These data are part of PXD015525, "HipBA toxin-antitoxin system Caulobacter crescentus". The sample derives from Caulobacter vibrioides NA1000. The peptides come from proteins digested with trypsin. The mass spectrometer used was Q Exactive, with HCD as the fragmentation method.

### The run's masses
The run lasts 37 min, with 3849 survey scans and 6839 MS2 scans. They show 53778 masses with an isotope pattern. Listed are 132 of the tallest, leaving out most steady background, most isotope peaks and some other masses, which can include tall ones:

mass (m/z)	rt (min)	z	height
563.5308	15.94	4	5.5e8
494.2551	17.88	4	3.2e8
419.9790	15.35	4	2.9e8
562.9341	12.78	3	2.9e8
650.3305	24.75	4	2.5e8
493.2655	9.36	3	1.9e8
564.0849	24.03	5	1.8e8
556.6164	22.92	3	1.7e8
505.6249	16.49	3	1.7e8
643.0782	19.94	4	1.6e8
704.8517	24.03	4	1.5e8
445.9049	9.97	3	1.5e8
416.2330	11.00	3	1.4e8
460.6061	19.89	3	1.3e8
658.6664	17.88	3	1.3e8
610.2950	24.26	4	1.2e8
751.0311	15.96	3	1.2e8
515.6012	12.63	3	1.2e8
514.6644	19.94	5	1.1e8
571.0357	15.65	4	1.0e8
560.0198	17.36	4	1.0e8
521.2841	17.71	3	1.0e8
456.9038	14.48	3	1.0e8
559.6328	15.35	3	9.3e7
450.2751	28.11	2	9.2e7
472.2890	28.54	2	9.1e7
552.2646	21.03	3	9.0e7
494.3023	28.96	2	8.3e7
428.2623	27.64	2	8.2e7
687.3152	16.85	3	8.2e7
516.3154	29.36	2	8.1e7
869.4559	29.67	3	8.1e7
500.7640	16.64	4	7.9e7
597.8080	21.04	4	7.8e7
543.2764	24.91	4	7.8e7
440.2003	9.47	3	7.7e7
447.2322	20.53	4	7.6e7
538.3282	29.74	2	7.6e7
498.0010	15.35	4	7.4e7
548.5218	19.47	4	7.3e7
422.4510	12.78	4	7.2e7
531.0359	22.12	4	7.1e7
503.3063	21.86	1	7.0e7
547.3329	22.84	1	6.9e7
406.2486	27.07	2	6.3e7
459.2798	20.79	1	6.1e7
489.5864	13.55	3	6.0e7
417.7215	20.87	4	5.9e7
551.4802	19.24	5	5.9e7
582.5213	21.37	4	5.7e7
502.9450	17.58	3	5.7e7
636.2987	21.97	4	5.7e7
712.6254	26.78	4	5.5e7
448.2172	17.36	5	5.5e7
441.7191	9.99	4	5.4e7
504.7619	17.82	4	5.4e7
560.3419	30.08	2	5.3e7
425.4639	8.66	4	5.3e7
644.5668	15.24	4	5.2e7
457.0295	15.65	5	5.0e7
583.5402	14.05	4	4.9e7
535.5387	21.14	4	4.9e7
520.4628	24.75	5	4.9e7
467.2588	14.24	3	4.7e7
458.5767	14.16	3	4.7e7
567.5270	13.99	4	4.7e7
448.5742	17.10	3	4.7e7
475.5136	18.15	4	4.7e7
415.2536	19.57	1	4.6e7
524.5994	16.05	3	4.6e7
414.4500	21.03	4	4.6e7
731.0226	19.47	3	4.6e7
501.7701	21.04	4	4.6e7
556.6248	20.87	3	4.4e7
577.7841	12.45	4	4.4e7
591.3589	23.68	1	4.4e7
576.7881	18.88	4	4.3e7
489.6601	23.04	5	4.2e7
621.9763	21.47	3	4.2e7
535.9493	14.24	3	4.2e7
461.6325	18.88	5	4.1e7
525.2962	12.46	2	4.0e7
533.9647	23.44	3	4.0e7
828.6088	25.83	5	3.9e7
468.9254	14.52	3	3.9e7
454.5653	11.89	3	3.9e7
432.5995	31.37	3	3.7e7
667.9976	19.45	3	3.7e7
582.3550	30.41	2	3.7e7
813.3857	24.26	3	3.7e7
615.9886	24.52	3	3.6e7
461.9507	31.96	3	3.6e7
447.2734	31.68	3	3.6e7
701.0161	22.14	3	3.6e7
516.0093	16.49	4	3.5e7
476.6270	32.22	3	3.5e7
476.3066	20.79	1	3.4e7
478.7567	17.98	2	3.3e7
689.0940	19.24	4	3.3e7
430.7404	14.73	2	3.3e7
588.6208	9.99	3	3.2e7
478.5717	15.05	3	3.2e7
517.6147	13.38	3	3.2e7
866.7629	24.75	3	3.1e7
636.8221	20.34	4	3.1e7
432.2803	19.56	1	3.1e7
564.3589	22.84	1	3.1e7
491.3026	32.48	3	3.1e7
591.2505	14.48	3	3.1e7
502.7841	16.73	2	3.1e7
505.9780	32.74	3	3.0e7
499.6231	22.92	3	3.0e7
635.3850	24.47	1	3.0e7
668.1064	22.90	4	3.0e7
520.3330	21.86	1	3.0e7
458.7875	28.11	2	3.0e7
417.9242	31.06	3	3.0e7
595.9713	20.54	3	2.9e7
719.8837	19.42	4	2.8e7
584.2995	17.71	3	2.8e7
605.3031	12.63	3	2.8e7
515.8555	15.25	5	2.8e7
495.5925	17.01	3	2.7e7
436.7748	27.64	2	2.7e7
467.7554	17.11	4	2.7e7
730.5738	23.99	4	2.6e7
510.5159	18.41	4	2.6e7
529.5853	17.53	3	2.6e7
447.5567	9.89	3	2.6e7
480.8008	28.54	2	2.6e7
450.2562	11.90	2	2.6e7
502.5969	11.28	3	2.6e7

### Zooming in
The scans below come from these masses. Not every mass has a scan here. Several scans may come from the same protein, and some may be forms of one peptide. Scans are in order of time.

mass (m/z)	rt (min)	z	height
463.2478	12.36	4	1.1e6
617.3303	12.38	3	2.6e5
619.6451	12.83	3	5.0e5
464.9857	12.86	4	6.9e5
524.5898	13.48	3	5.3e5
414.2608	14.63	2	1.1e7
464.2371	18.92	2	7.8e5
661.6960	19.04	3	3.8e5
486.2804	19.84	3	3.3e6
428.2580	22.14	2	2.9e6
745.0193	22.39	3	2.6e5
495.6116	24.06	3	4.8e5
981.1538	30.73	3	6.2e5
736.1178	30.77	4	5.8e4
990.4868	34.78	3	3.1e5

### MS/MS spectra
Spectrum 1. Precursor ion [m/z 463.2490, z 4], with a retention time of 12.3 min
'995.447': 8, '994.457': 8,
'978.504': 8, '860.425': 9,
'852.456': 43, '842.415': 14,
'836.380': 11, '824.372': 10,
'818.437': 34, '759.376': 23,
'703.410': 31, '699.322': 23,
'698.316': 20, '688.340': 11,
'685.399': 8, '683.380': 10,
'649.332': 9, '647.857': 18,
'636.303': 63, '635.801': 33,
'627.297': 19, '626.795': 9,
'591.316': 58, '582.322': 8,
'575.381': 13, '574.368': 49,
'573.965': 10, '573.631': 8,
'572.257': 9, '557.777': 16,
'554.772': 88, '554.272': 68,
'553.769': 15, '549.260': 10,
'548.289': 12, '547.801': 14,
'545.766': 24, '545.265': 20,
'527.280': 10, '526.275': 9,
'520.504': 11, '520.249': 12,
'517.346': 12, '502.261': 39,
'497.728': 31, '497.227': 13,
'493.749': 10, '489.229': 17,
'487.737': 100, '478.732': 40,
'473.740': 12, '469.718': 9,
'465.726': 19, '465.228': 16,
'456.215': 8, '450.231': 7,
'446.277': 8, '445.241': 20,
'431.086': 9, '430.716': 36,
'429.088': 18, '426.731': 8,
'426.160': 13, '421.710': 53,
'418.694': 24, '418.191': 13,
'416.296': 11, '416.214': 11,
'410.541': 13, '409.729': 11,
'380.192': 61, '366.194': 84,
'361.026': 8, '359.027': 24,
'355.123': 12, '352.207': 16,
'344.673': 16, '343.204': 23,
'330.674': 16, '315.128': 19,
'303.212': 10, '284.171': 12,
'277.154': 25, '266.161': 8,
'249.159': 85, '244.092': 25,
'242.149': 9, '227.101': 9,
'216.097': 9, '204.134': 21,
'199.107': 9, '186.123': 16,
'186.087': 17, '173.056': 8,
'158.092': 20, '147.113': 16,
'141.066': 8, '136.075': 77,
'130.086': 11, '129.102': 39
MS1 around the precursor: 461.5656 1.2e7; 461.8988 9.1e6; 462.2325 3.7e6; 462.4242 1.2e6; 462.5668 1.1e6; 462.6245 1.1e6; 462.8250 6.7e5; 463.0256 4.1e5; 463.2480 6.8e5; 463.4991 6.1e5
Interpreted peaks: 591.32 [y13^2], 852.46 [y9], 129.10 [y1-18], 204.13 [y2], 647.86 [y14^2], 147.11 [y1], 186.12 [y2-18], 547.80 [y12^2], 548.29 [b12^2], 416.21 [y4], 130.09 [y1-17], 527.28 [y5-17], 683.38 [y15^2], 242.15 [b2], 426.73 [y9^2]
Match: IQDGAAISGGKPGGPKPDGK
Certainty: 0.90
From: Periplasmic multidrug efflux lipoprotein (CCNA_01261, A0A0H3C6X3)

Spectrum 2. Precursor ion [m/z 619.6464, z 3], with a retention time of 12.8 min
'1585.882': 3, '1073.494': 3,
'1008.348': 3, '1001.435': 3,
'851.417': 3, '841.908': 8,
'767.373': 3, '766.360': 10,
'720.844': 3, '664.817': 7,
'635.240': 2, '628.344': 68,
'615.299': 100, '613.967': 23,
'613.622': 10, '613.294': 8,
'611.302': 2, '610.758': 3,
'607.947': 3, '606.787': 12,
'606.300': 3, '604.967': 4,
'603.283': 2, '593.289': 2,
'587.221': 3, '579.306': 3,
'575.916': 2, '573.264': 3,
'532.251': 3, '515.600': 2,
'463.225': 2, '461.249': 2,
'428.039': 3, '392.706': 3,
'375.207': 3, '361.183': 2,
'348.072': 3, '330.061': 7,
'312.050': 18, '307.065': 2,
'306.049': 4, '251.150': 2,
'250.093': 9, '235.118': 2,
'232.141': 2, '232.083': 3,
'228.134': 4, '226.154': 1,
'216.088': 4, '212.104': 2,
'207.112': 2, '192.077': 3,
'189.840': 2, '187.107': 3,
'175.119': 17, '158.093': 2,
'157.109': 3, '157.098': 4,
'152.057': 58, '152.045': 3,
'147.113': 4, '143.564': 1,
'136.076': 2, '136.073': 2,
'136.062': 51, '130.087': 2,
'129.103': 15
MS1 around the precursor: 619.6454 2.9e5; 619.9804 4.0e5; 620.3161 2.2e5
Interpreted peaks: 615.30 [b11^2], 628.34 [y5], 613.97 [parent-17^3], 175.12 [y1], 606.79 [b11-17^2], 841.91 [b15^2], 228.13 [internal NL], 767.37 [b6-17], 606.30 [b11-18^2], 720.84 [b13^2], 157.11 [y1-18], 392.71 [b6^2], 158.09 [y1-17], 463.23 [b8-17^2], 212.10 [internal PN]
Match: RQEVDRTGATDPNLER
Certainty: 0.90
From: DUF2336 domain-containing protein (CCNA_00997, A0A0H3C584)

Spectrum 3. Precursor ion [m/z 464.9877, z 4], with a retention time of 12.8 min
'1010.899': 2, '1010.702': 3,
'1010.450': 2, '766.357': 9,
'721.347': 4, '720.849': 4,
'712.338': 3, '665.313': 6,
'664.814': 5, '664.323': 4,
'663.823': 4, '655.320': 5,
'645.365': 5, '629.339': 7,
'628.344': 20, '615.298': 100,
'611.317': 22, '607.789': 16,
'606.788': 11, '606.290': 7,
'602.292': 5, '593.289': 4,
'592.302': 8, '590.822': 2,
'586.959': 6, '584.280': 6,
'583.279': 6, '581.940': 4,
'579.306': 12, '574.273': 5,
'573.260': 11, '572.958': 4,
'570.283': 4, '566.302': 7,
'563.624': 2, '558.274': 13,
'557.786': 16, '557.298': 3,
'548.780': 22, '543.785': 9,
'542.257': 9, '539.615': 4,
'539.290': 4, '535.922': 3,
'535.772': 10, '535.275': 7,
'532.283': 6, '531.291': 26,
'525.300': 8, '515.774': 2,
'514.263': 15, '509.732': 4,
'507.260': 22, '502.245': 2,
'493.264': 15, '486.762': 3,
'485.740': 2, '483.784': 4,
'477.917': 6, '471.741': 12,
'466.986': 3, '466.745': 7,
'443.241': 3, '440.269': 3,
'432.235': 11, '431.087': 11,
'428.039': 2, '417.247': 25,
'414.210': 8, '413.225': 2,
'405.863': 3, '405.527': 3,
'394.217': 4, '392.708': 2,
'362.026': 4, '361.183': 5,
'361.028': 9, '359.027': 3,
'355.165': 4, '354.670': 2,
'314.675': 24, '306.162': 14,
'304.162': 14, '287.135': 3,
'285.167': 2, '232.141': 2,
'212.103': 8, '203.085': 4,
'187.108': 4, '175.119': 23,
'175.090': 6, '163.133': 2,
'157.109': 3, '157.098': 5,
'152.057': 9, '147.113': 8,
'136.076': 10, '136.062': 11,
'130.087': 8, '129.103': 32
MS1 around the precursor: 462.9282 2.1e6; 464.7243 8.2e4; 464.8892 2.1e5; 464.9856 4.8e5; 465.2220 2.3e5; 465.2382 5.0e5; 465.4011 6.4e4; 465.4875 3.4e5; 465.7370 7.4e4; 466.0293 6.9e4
The same neutral mass as scan 2, in a different charge state and at about the same time. Recurring here: that scan's b6^2, b11^2, b13^2, y1 and y5.
Interpreted peaks: 615.30 [b11^2], 531.29 [y4], 417.25 [y3], 314.68 [y5^2], 175.12 [y1], 548.78 [b10-18^2], 507.26 [b9^2], 611.32 [y5-17], 628.34 [y5], 557.79 [b10^2], 514.26 [y4-17], 304.16 [y2], 306.16 [y5-17^2], 471.74 [b8^2], 606.79 [b11-17^2], 414.21 [b3], 212.10 [internal PN], 606.29 [b11-18^2], 721.35 [b13^2 13C], 720.85 [b13^2], 664.32 [y12-17^2], 663.82 [b12^2], 712.34 [b13-17^2], 287.14 [y2-17], 157.11 [y1-18], 285.17 [b2], 392.71 [b6^2]
Match: RQEVDRTGATDPNLER
Certainty: 0.99
From: DUF2336 domain-containing protein (CCNA_00997, A0A0H3C584)

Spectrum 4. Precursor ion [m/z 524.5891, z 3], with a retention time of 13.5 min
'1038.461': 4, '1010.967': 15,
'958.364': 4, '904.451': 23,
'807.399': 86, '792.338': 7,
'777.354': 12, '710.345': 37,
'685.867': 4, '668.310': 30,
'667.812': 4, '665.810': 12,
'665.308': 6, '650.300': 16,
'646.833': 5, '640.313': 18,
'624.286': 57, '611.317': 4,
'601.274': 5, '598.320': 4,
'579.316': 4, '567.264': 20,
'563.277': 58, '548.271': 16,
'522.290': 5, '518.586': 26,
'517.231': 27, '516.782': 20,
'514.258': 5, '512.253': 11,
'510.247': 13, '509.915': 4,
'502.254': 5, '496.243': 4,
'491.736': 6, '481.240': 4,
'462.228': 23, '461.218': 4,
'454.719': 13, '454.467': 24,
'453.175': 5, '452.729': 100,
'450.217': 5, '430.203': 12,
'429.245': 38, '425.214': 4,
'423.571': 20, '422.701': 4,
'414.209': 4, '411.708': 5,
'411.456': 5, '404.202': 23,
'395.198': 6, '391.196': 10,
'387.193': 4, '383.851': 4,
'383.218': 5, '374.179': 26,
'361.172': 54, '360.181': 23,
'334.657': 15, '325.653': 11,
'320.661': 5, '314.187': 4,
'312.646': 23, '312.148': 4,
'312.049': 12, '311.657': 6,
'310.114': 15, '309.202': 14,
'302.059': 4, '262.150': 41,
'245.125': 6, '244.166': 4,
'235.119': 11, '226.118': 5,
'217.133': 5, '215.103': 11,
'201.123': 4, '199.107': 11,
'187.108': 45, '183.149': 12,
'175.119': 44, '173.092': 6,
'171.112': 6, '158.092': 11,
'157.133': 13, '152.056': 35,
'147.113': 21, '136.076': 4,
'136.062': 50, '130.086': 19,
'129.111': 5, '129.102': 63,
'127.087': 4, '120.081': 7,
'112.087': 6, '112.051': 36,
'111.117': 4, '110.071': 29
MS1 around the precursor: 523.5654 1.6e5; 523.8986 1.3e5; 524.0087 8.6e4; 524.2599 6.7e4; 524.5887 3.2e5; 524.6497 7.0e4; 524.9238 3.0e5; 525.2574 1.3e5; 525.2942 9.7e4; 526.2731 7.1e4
Interpreted peaks: 452.73 [y8^2], 807.40 [y7], 563.28 [y5], 175.12 [y1], 262.15 [y2], 710.35 [y6], 668.31 [b6], 110.07 [immonium H], 518.59 [parent-18^3], 374.18 [b7-18^2], 904.45 [y8], 404.20 [y7^2], 462.23 [y4], 567.26 [b5], 640.31 [a6], 650.30 [b6-18], 334.66 [b6^2], 430.20 [b4], 158.09 [y1-17], 199.11 [internal TP], 325.65 [b6-18^2], 391.20 [y3], 120.08 [immonium F], 171.11 [internal TP-28], 245.13 [y2-17], 112.09 [immonium R-17], 173.09 [internal TA], 395.20 [y7-18^2], 496.24 [b9-18^2]
Match: TGDRHTPPFTAESR
Certainty: 0.99
From: DUF1353 domain-containing protein (CCNA_00582, A0A0H3C5T5)

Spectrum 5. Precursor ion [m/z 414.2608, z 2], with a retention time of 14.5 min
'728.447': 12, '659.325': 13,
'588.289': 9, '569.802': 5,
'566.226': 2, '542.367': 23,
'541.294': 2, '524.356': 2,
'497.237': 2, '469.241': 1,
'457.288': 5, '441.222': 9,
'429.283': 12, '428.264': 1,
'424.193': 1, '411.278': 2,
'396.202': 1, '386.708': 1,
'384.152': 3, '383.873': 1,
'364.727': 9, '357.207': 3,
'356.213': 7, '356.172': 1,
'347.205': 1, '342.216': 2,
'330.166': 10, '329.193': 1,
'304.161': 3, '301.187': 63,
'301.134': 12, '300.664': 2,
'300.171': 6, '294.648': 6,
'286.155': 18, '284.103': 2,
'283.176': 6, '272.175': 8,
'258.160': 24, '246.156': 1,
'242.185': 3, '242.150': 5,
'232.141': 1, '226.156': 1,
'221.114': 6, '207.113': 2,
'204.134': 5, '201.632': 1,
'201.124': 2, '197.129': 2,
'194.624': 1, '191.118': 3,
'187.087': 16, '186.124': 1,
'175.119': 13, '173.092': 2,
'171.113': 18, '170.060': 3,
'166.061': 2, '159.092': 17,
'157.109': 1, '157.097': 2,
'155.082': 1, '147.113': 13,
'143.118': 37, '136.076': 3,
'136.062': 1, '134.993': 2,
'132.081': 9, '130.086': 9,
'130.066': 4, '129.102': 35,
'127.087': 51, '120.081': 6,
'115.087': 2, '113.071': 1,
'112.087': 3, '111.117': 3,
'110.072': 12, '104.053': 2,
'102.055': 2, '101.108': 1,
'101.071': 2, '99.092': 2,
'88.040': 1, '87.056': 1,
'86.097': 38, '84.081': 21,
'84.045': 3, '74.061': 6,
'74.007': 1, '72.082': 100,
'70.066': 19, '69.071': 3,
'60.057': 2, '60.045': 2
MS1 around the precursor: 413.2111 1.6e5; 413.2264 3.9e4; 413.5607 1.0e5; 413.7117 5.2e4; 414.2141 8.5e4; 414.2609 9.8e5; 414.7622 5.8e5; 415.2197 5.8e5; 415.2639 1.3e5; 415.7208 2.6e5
Interpreted peaks: 72.08 [immonium V], 301.19 [y3], 127.09 [internal PG-28], 86.10 [immonium L/I], 129.10 [y1-18], 258.16 [a2], 542.37 [y5], 84.08 [immonium K-17], 70.07 [immonium P], 286.16 [b2], 159.09 [immonium W], 147.11 [y1], 728.45 [y6], 429.28 [y4], 364.73 [y6^2], 130.09 [y1-17], 272.18 [internal WI-28], 356.21 [y6-17^2], 283.18 [y3-18], 300.17 [internal WI], 204.13 [y2], 242.19 [internal IK], 155.08 [internal PG], 186.12 [y2-18], 428.26 [internal WIK], 226.16 [internal KP], 101.11 [immonium K]
Match: VWIKPGK
Certainty: 0.99
From: Small ribosomal subunit protein uS9 (rpsI, B8H554)
Further peaks fit a co-eluting peptide: GLAFHER (2+), giving 171.11 [b2], 175.12 [y1], 242.15 [b3], 304.16 [y2], 441.22 [y3], 588.29 [y4], 659.33 [y5]

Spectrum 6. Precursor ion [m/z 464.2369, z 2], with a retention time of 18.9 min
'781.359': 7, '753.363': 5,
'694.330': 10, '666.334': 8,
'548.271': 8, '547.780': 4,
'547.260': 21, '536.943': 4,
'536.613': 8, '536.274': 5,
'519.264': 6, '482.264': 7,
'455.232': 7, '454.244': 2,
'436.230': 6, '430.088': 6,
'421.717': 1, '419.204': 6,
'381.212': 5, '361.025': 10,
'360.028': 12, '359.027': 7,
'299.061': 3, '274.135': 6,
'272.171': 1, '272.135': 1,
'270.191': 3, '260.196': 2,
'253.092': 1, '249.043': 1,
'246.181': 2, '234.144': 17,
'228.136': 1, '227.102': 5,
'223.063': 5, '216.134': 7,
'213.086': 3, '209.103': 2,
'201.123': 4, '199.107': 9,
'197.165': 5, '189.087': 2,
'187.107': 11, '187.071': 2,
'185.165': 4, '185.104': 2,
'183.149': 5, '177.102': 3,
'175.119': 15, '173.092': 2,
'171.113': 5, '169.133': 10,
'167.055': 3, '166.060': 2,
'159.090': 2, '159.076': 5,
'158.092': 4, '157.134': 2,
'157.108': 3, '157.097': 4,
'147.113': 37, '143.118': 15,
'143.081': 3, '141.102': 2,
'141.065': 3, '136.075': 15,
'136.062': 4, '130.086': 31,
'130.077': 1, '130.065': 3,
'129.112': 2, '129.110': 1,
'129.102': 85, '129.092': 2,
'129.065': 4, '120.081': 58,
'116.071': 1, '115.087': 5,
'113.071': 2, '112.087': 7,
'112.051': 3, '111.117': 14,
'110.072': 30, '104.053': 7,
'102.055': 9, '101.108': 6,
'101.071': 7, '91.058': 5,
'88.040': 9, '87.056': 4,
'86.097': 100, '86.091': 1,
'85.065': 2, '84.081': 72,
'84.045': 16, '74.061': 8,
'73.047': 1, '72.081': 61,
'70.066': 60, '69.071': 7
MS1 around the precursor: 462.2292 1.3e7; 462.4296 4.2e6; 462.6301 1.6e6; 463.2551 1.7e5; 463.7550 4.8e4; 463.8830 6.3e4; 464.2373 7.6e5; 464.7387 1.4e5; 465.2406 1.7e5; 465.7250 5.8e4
Interpreted peaks: 129.10 [y1-18], 84.08 [immonium K-17], 120.08 [immonium F], 147.11 [y1], 130.09 [y1-17], 547.26 [b4], 234.14 [y2], 84.05 [immonium Q-17], 694.33 [b5], 666.33 [a5], 101.07 [immonium Q], 455.23 [parent-18^2], 112.09 [immonium R-17], 781.36 [b6], 216.13 [y2-18], 519.26 [a4], 419.20 [b3], 101.11 [immonium K], 274.14 [b4^2], 381.21 [y3], 753.36 [a6], 157.11 [a1], 129.11 [immonium R], 185.10 [b1], 272.14 [b2]
Match: [+27.9949]-RSFQFSK
Certainty: 0.55
Other candidates: RS[+27.9949]FQFSK (0.15); something else (0.30)
The fragments leave the site open.
From: Small ribosomal subunit protein uS9 (rpsI, B8H554), if the peptide is right

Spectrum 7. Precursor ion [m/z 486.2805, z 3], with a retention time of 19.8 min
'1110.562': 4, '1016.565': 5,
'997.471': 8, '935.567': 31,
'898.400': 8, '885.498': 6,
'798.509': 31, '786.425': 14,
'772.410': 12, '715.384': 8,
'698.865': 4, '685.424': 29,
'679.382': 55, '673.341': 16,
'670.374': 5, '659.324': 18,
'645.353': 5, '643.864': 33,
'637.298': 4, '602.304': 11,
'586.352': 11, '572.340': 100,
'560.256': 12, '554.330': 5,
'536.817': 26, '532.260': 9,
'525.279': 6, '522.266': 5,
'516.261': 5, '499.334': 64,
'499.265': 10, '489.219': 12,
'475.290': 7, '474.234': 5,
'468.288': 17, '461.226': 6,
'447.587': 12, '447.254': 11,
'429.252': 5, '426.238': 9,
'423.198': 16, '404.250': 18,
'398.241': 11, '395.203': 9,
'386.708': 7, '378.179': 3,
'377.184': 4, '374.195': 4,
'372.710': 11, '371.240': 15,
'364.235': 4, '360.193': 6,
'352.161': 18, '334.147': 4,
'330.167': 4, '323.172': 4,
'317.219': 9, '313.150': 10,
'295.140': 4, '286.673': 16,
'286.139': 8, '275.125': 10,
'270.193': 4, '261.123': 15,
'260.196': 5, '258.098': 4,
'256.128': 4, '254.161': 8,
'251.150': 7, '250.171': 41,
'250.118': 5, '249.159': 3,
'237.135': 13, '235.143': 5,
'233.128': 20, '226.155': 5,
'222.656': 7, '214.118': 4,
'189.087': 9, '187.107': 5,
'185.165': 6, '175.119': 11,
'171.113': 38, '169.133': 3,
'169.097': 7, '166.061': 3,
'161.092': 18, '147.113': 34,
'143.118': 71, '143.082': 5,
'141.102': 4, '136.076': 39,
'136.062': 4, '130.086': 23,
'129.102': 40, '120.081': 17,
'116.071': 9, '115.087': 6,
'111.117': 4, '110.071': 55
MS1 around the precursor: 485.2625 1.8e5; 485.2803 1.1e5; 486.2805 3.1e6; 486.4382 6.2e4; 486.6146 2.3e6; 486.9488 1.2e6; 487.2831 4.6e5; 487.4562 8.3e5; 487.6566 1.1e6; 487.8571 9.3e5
Interpreted peaks: 572.34 [y6], 143.12 [a2], 679.38 [y13^2], 110.07 [immonium H], 129.10 [y1-18], 171.11 [b2], 147.11 [y1], 643.86 [y12^2], 935.57 [y9], 798.51 [y8], 685.42 [y7], 536.82 [y10^2], 130.09 [y1-17], 404.25 [y4], 352.16 [internal DVH], 659.32 [b6], 468.29 [y9^2], 423.20 [internal ADVH], 286.67 [y6^2], 237.14 [internal VH], 489.22 [internal DVHH], 772.41 [b7], 586.35 [y11^2], 275.13 [internal HH], 313.15 [internal PASG], 317.22 [y3], 286.14 [b3], 475.29 [y5], 251.15 [internal HL], 386.71 [b7^2], 169.10 [internal PA], 885.50 [b8], 554.33 [y6-18], 670.37 [y13-18^2], 260.20 [y2], 522.27 [b5], 256.13 [internal PAS], 374.20 [internal VHH], 141.10 [internal PA-28], 364.24 [internal HLL], 330.17 [b6^2]
Match: VADVHHLLPASGLK
Certainty: 0.99
From: prephenate dehydratase (CCNA_03028, A0A0H3CAK0)

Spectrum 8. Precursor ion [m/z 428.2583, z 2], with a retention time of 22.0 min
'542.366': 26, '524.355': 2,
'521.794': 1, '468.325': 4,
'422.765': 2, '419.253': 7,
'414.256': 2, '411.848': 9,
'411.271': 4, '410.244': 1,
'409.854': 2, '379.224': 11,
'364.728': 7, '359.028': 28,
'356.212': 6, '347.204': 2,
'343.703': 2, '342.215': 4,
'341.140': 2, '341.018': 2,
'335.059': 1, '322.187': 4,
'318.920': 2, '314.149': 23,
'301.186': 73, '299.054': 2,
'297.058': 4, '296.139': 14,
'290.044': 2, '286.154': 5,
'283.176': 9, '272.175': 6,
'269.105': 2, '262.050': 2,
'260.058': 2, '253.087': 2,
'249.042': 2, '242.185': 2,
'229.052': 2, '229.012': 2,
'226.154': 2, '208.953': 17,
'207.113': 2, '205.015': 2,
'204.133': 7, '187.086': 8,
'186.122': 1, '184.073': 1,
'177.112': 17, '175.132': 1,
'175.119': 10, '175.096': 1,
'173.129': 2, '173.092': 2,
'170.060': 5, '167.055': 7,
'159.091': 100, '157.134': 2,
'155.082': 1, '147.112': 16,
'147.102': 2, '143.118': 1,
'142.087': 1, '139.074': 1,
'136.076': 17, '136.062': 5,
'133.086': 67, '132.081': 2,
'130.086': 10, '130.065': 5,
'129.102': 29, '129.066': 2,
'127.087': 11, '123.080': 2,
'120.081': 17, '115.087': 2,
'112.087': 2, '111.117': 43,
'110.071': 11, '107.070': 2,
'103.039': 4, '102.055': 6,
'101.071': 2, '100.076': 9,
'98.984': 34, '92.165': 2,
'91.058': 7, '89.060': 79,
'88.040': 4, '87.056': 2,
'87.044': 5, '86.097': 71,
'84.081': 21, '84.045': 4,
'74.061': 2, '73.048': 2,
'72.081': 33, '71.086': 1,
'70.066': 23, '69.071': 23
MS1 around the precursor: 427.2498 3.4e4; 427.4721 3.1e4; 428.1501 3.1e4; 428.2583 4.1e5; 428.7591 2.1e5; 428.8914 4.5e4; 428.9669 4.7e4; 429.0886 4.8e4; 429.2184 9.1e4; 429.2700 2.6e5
Compared with scan 5, this peptide measures about 28.00 Da heavier. The peaks in common include scan 5's y1, y2, y3, y5 and y6^2. Shifted by that mass: that scan's b2 to 314.15.
Interpreted peaks: 159.09 [immonium W], 301.19 [y3], 86.10 [immonium L/I], 72.08 [immonium V], 129.10 [y1-18], 542.37 [y5], 70.07 [immonium P], 314.15 [b2], 84.08 [immonium K-17], 147.11 [y1], 296.14 [b2-18], 127.09 [internal PG-28], 130.09 [y1-17], 283.18 [y3-18], 100.08 [a1], 364.73 [y6^2], 204.13 [y2], 419.25 [parent-18^2], 356.21 [y6-17^2], 286.15 [a2], 411.27 [y4-18], 226.15 [internal KP], 242.19 [internal IK], 186.12 [y2-18], 155.08 [internal PG]
Match: [+27.9949]-VWIKPGK
Certainty: 0.85
Other candidates: something else (0.15)
From: Small ribosomal subunit protein uS9 (rpsI, B8H554)

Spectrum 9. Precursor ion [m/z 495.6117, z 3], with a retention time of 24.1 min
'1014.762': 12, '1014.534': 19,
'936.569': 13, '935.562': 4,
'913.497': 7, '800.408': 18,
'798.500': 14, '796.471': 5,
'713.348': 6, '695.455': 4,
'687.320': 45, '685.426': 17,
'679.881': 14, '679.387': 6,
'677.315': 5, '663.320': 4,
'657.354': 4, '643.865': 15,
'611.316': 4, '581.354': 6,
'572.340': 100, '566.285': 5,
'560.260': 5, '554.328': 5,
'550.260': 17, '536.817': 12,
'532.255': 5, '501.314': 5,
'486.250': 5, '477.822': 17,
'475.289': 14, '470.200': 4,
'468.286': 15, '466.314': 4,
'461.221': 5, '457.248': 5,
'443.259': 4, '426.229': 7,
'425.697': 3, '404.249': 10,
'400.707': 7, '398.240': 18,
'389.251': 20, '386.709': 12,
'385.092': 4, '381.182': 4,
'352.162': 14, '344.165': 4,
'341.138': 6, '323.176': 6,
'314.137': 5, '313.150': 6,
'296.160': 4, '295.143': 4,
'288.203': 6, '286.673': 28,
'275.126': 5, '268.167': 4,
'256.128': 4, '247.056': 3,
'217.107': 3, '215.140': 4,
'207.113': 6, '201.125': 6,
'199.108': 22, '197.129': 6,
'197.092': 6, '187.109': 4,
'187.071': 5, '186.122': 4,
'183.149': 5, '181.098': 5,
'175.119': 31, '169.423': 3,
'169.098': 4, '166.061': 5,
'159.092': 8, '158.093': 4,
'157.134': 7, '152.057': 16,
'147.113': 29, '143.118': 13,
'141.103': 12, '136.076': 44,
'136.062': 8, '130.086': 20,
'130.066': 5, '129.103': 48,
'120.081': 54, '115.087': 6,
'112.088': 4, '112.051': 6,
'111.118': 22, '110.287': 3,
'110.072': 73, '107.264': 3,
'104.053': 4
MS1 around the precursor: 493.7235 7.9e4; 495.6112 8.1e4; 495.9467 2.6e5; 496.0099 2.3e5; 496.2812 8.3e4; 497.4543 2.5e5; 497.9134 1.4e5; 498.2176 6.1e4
Against scan 7, this peptide measures about 27.99 Da heavier. Shared peaks include that scan's y6^2, y7, y8, y9, y9^2, y10^2, y12^2 and y13^2. Moved by the same mass, divided by the ion's charge: scan 7's b2 to 199.11, b3 to 314.14, b5 to 550.26, b6 to 687.32, b6^2 to 344.17.
Interpreted peaks: 572.34 [y6], 110.07 [immonium H], 129.10 [y1-18], 687.32 [b6], 147.11 [y1], 286.67 [y6^2], 199.11 [b2], 130.09 [y1-17], 800.41 [b7], 685.43 [y7], 550.26 [b5], 643.87 [y12^2], 468.29 [y9^2], 352.16 [internal DVH], 475.29 [y5], 798.50 [y8], 536.82 [y10^2], 141.10 [internal PA-28], 404.25 [y4], 400.71 [b7^2], 913.50 [b8], 313.15 [internal PASG], 679.39 [y13^2], 554.33 [y6-18], 187.07 [internal AD], 181.10 [b2-18], 275.13 [internal HH], 532.26 [b5-18], 314.14 [b3], 457.25 [b8^2], 344.17 [b6^2], 935.56 [y9], 169.10 [internal PA], 256.13 [internal PAS]
Match: [+27.9949]-VADVHHLLPASGLK
Certainty: 0.85
Other candidates: something else (0.15)
From: prephenate dehydratase (CCNA_03028, A0A0H3CAK0)

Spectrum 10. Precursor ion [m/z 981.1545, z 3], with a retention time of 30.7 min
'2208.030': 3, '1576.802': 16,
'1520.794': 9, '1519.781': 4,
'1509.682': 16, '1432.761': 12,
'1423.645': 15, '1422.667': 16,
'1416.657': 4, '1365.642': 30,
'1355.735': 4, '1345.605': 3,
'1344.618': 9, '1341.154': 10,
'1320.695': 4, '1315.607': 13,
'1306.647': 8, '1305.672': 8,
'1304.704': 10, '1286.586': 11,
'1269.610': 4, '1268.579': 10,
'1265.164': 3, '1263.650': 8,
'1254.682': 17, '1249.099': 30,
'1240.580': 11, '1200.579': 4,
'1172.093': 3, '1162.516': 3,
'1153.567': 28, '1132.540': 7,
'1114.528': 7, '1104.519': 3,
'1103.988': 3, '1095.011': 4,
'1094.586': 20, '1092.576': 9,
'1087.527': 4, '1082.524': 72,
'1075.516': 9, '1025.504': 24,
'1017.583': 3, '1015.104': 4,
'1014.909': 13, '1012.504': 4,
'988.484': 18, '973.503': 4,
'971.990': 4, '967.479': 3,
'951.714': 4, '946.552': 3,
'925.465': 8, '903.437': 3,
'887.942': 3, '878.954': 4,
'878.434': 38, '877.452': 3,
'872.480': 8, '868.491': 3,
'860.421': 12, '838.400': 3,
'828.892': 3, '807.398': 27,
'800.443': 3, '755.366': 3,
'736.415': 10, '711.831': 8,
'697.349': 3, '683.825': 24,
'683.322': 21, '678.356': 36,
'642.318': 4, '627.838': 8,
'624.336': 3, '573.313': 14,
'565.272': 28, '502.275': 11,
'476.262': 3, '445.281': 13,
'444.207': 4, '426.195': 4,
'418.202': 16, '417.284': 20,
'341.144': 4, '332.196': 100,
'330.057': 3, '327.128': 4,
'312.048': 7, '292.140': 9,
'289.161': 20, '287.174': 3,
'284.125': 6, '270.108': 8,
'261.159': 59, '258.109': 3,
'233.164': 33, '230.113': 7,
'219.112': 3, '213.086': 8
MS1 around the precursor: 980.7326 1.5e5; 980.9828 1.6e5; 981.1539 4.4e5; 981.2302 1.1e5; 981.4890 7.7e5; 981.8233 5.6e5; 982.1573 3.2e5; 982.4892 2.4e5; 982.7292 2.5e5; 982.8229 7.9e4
Interpreted peaks: 332.20 [b3], 1082.52 [y9], 261.16 [b2], 878.43 [y7], 678.36 [y5], 233.16 [a2], 1365.64 [y12], 1249.10 [y24^2], 565.27 [y4], 1153.57 [y10], 807.40 [y6], 1025.50 [y8], 683.83 [y12^2 13C], 683.32 [y12^2], 417.28 [a4], 289.16 [y2], 1576.80 [b16], 418.20 [y3], 1422.67 [y13], 1509.68 [y14], 573.31 [internal PGHPIA], 445.28 [b4], 1432.76 [b14], 860.42 [y7-18], 1240.58 [y24-17^2], 502.28 [internal PGHPI], 1304.70 [b13], 1341.15 [y26^2], 1268.58 [y11], 736.42 [b7], 292.14 [internal PGH], 711.83 [y13^2], 213.09 [internal PD], 270.11 [internal GPD], 230.11 [internal AGT], 1132.54 [b23^2], 284.13 [internal PDA], 1519.78 [b15], 341.14 [internal GPDA], 1200.58 [y23^2], 1095.01 [y21-17^2], 1017.58 [b10], 946.55 [b9], 258.11 [internal EQ], 755.37 [y14^2], 219.11 [internal FA]
Match: IFAIPGHPIAGTEQSGPDAGFAELFENR
Certainty: 0.99
From: prephenate dehydrogenase (CCNA_02307, A0A0H3CA35)

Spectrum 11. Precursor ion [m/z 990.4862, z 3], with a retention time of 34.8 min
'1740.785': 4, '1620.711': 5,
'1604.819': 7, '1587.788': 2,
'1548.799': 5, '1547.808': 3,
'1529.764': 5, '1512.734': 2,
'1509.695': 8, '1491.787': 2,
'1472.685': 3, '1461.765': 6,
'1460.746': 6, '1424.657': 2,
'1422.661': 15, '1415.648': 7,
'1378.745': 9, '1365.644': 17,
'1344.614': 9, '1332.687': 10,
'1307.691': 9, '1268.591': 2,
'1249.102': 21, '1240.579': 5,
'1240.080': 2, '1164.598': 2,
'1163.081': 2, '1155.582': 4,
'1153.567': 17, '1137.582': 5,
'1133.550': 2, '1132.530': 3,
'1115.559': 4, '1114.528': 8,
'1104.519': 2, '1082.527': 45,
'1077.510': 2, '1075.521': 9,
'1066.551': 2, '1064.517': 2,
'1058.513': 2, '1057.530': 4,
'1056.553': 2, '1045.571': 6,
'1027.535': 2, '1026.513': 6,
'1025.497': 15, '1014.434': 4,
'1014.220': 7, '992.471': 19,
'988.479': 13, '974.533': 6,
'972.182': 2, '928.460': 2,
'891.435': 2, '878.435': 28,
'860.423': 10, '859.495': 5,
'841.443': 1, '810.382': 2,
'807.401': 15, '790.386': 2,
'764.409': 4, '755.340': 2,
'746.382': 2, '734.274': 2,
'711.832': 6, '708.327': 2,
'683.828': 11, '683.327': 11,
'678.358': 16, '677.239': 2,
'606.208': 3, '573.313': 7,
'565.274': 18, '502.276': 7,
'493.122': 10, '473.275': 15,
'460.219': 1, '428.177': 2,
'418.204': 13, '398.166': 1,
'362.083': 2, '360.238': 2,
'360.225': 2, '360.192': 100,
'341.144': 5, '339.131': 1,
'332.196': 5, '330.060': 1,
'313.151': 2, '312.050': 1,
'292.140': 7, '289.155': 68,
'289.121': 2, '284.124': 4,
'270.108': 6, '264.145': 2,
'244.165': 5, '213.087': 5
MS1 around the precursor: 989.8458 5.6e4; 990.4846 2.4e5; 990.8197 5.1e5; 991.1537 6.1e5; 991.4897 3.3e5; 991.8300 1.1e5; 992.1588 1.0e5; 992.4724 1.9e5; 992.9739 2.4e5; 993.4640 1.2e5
Compared with scan 10, the neutral mass is about 28.00 Da heavier. Shared peaks include that scan's y10, y11, y12, y12^2, y13, y13^2, y14 and y24^2. Shifted by that mass: scan 10's b2 to 289.16, b3 to 360.19, b4 to 473.28, b7 to 764.41, b9 to 974.53.
Interpreted peaks: 360.19 [b3], 289.16 [b2], 1082.53 [y9], 878.44 [y7], 1249.10 [y24^2], 565.27 [y4], 1365.64 [y12], 1153.57 [y10], 678.36 [y5], 473.28 [b4], 807.40 [y6], 1025.50 [y8], 1422.66 [y13], 418.20 [y3], 683.83 [y12^2 13C], 683.33 [y12^2], 1332.69 [b13], 860.42 [y7-18], 1509.70 [y14], 502.28 [internal PGHPI], 292.14 [internal PGH], 573.31 [internal PGHPIA], 1604.82 [b16], 711.83 [y13^2], 1460.75 [b14], 974.53 [b9], 1045.57 [b10], 270.11 [internal GPD], 1529.76 [b15-18], 341.14 [internal GPDA], 1240.58 [y24-17^2], 213.09 [internal PD], 1548.80 [b15 13C], 332.20 [a3], 1620.71 [y15-17], 764.41 [b7], 284.12 [internal PDA], 1547.81 [b15], 1268.59 [y11], 1587.79 [b16-17], 1064.52 [y9-18], 1240.08 [y24-18^2], 810.38 [y15-18^2]
Match: [+27.9949]-IFAIPGHPIAGTEQSGPDAGFAELFENR
Certainty: 0.85
Other candidates: something else (0.15)
From: prephenate dehydrogenase (CCNA_02307, A0A0H3CA35)

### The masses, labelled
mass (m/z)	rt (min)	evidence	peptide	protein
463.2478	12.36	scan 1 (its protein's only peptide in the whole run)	IQDGAAISGGKPGGPKPDGK	Periplasmic multidrug efflux lipoprotein (A0A0H3C6X3) (rests on one peptide)
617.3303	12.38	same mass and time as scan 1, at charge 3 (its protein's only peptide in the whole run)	IQDGAAISGGKPGGPKPDGK	Periplasmic multidrug efflux lipoprotein (A0A0H3C6X3) (rests on one peptide)
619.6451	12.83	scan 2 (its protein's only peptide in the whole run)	RQEVDRTGATDPNLER	DUF2336 domain-containing protein (A0A0H3C584) (rests on one peptide)
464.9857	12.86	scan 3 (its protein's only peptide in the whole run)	RQEVDRTGATDPNLER	DUF2336 domain-containing protein (A0A0H3C584) (rests on one peptide)
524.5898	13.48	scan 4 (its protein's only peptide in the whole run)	TGDRHTPPFTAESR	DUF1353 domain-containing protein (A0A0H3C5T5) (rests on one peptide)
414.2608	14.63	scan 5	VWIKPGK	rpsI
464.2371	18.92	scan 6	[+27.9949]-RSFQFSK (uncertain)	rpsI, if the peptide is right
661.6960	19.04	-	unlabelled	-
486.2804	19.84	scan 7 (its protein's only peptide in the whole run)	VADVHHLLPASGLK	prephenate dehydratase (A0A0H3CAK0) (rests on one peptide)
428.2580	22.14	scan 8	[+27.9949]-VWIKPGK	rpsI
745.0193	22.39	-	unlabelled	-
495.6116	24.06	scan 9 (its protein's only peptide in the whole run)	[+27.9949]-VADVHHLLPASGLK	prephenate dehydratase (A0A0H3CAK0) (rests on one peptide)
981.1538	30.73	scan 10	IFAIPGHPIAGTEQSGPDAGFAELFENR	prephenate dehydrogenase (A0A0H3CA35)
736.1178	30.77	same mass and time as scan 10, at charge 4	IFAIPGHPIAGTEQSGPDAGFAELFENR	prephenate dehydrogenase (A0A0H3CA35)
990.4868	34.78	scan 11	[+27.9949]-IFAIPGHPIAGTEQSGPDAGFAELFENR	prephenate dehydrogenase (A0A0H3CA35)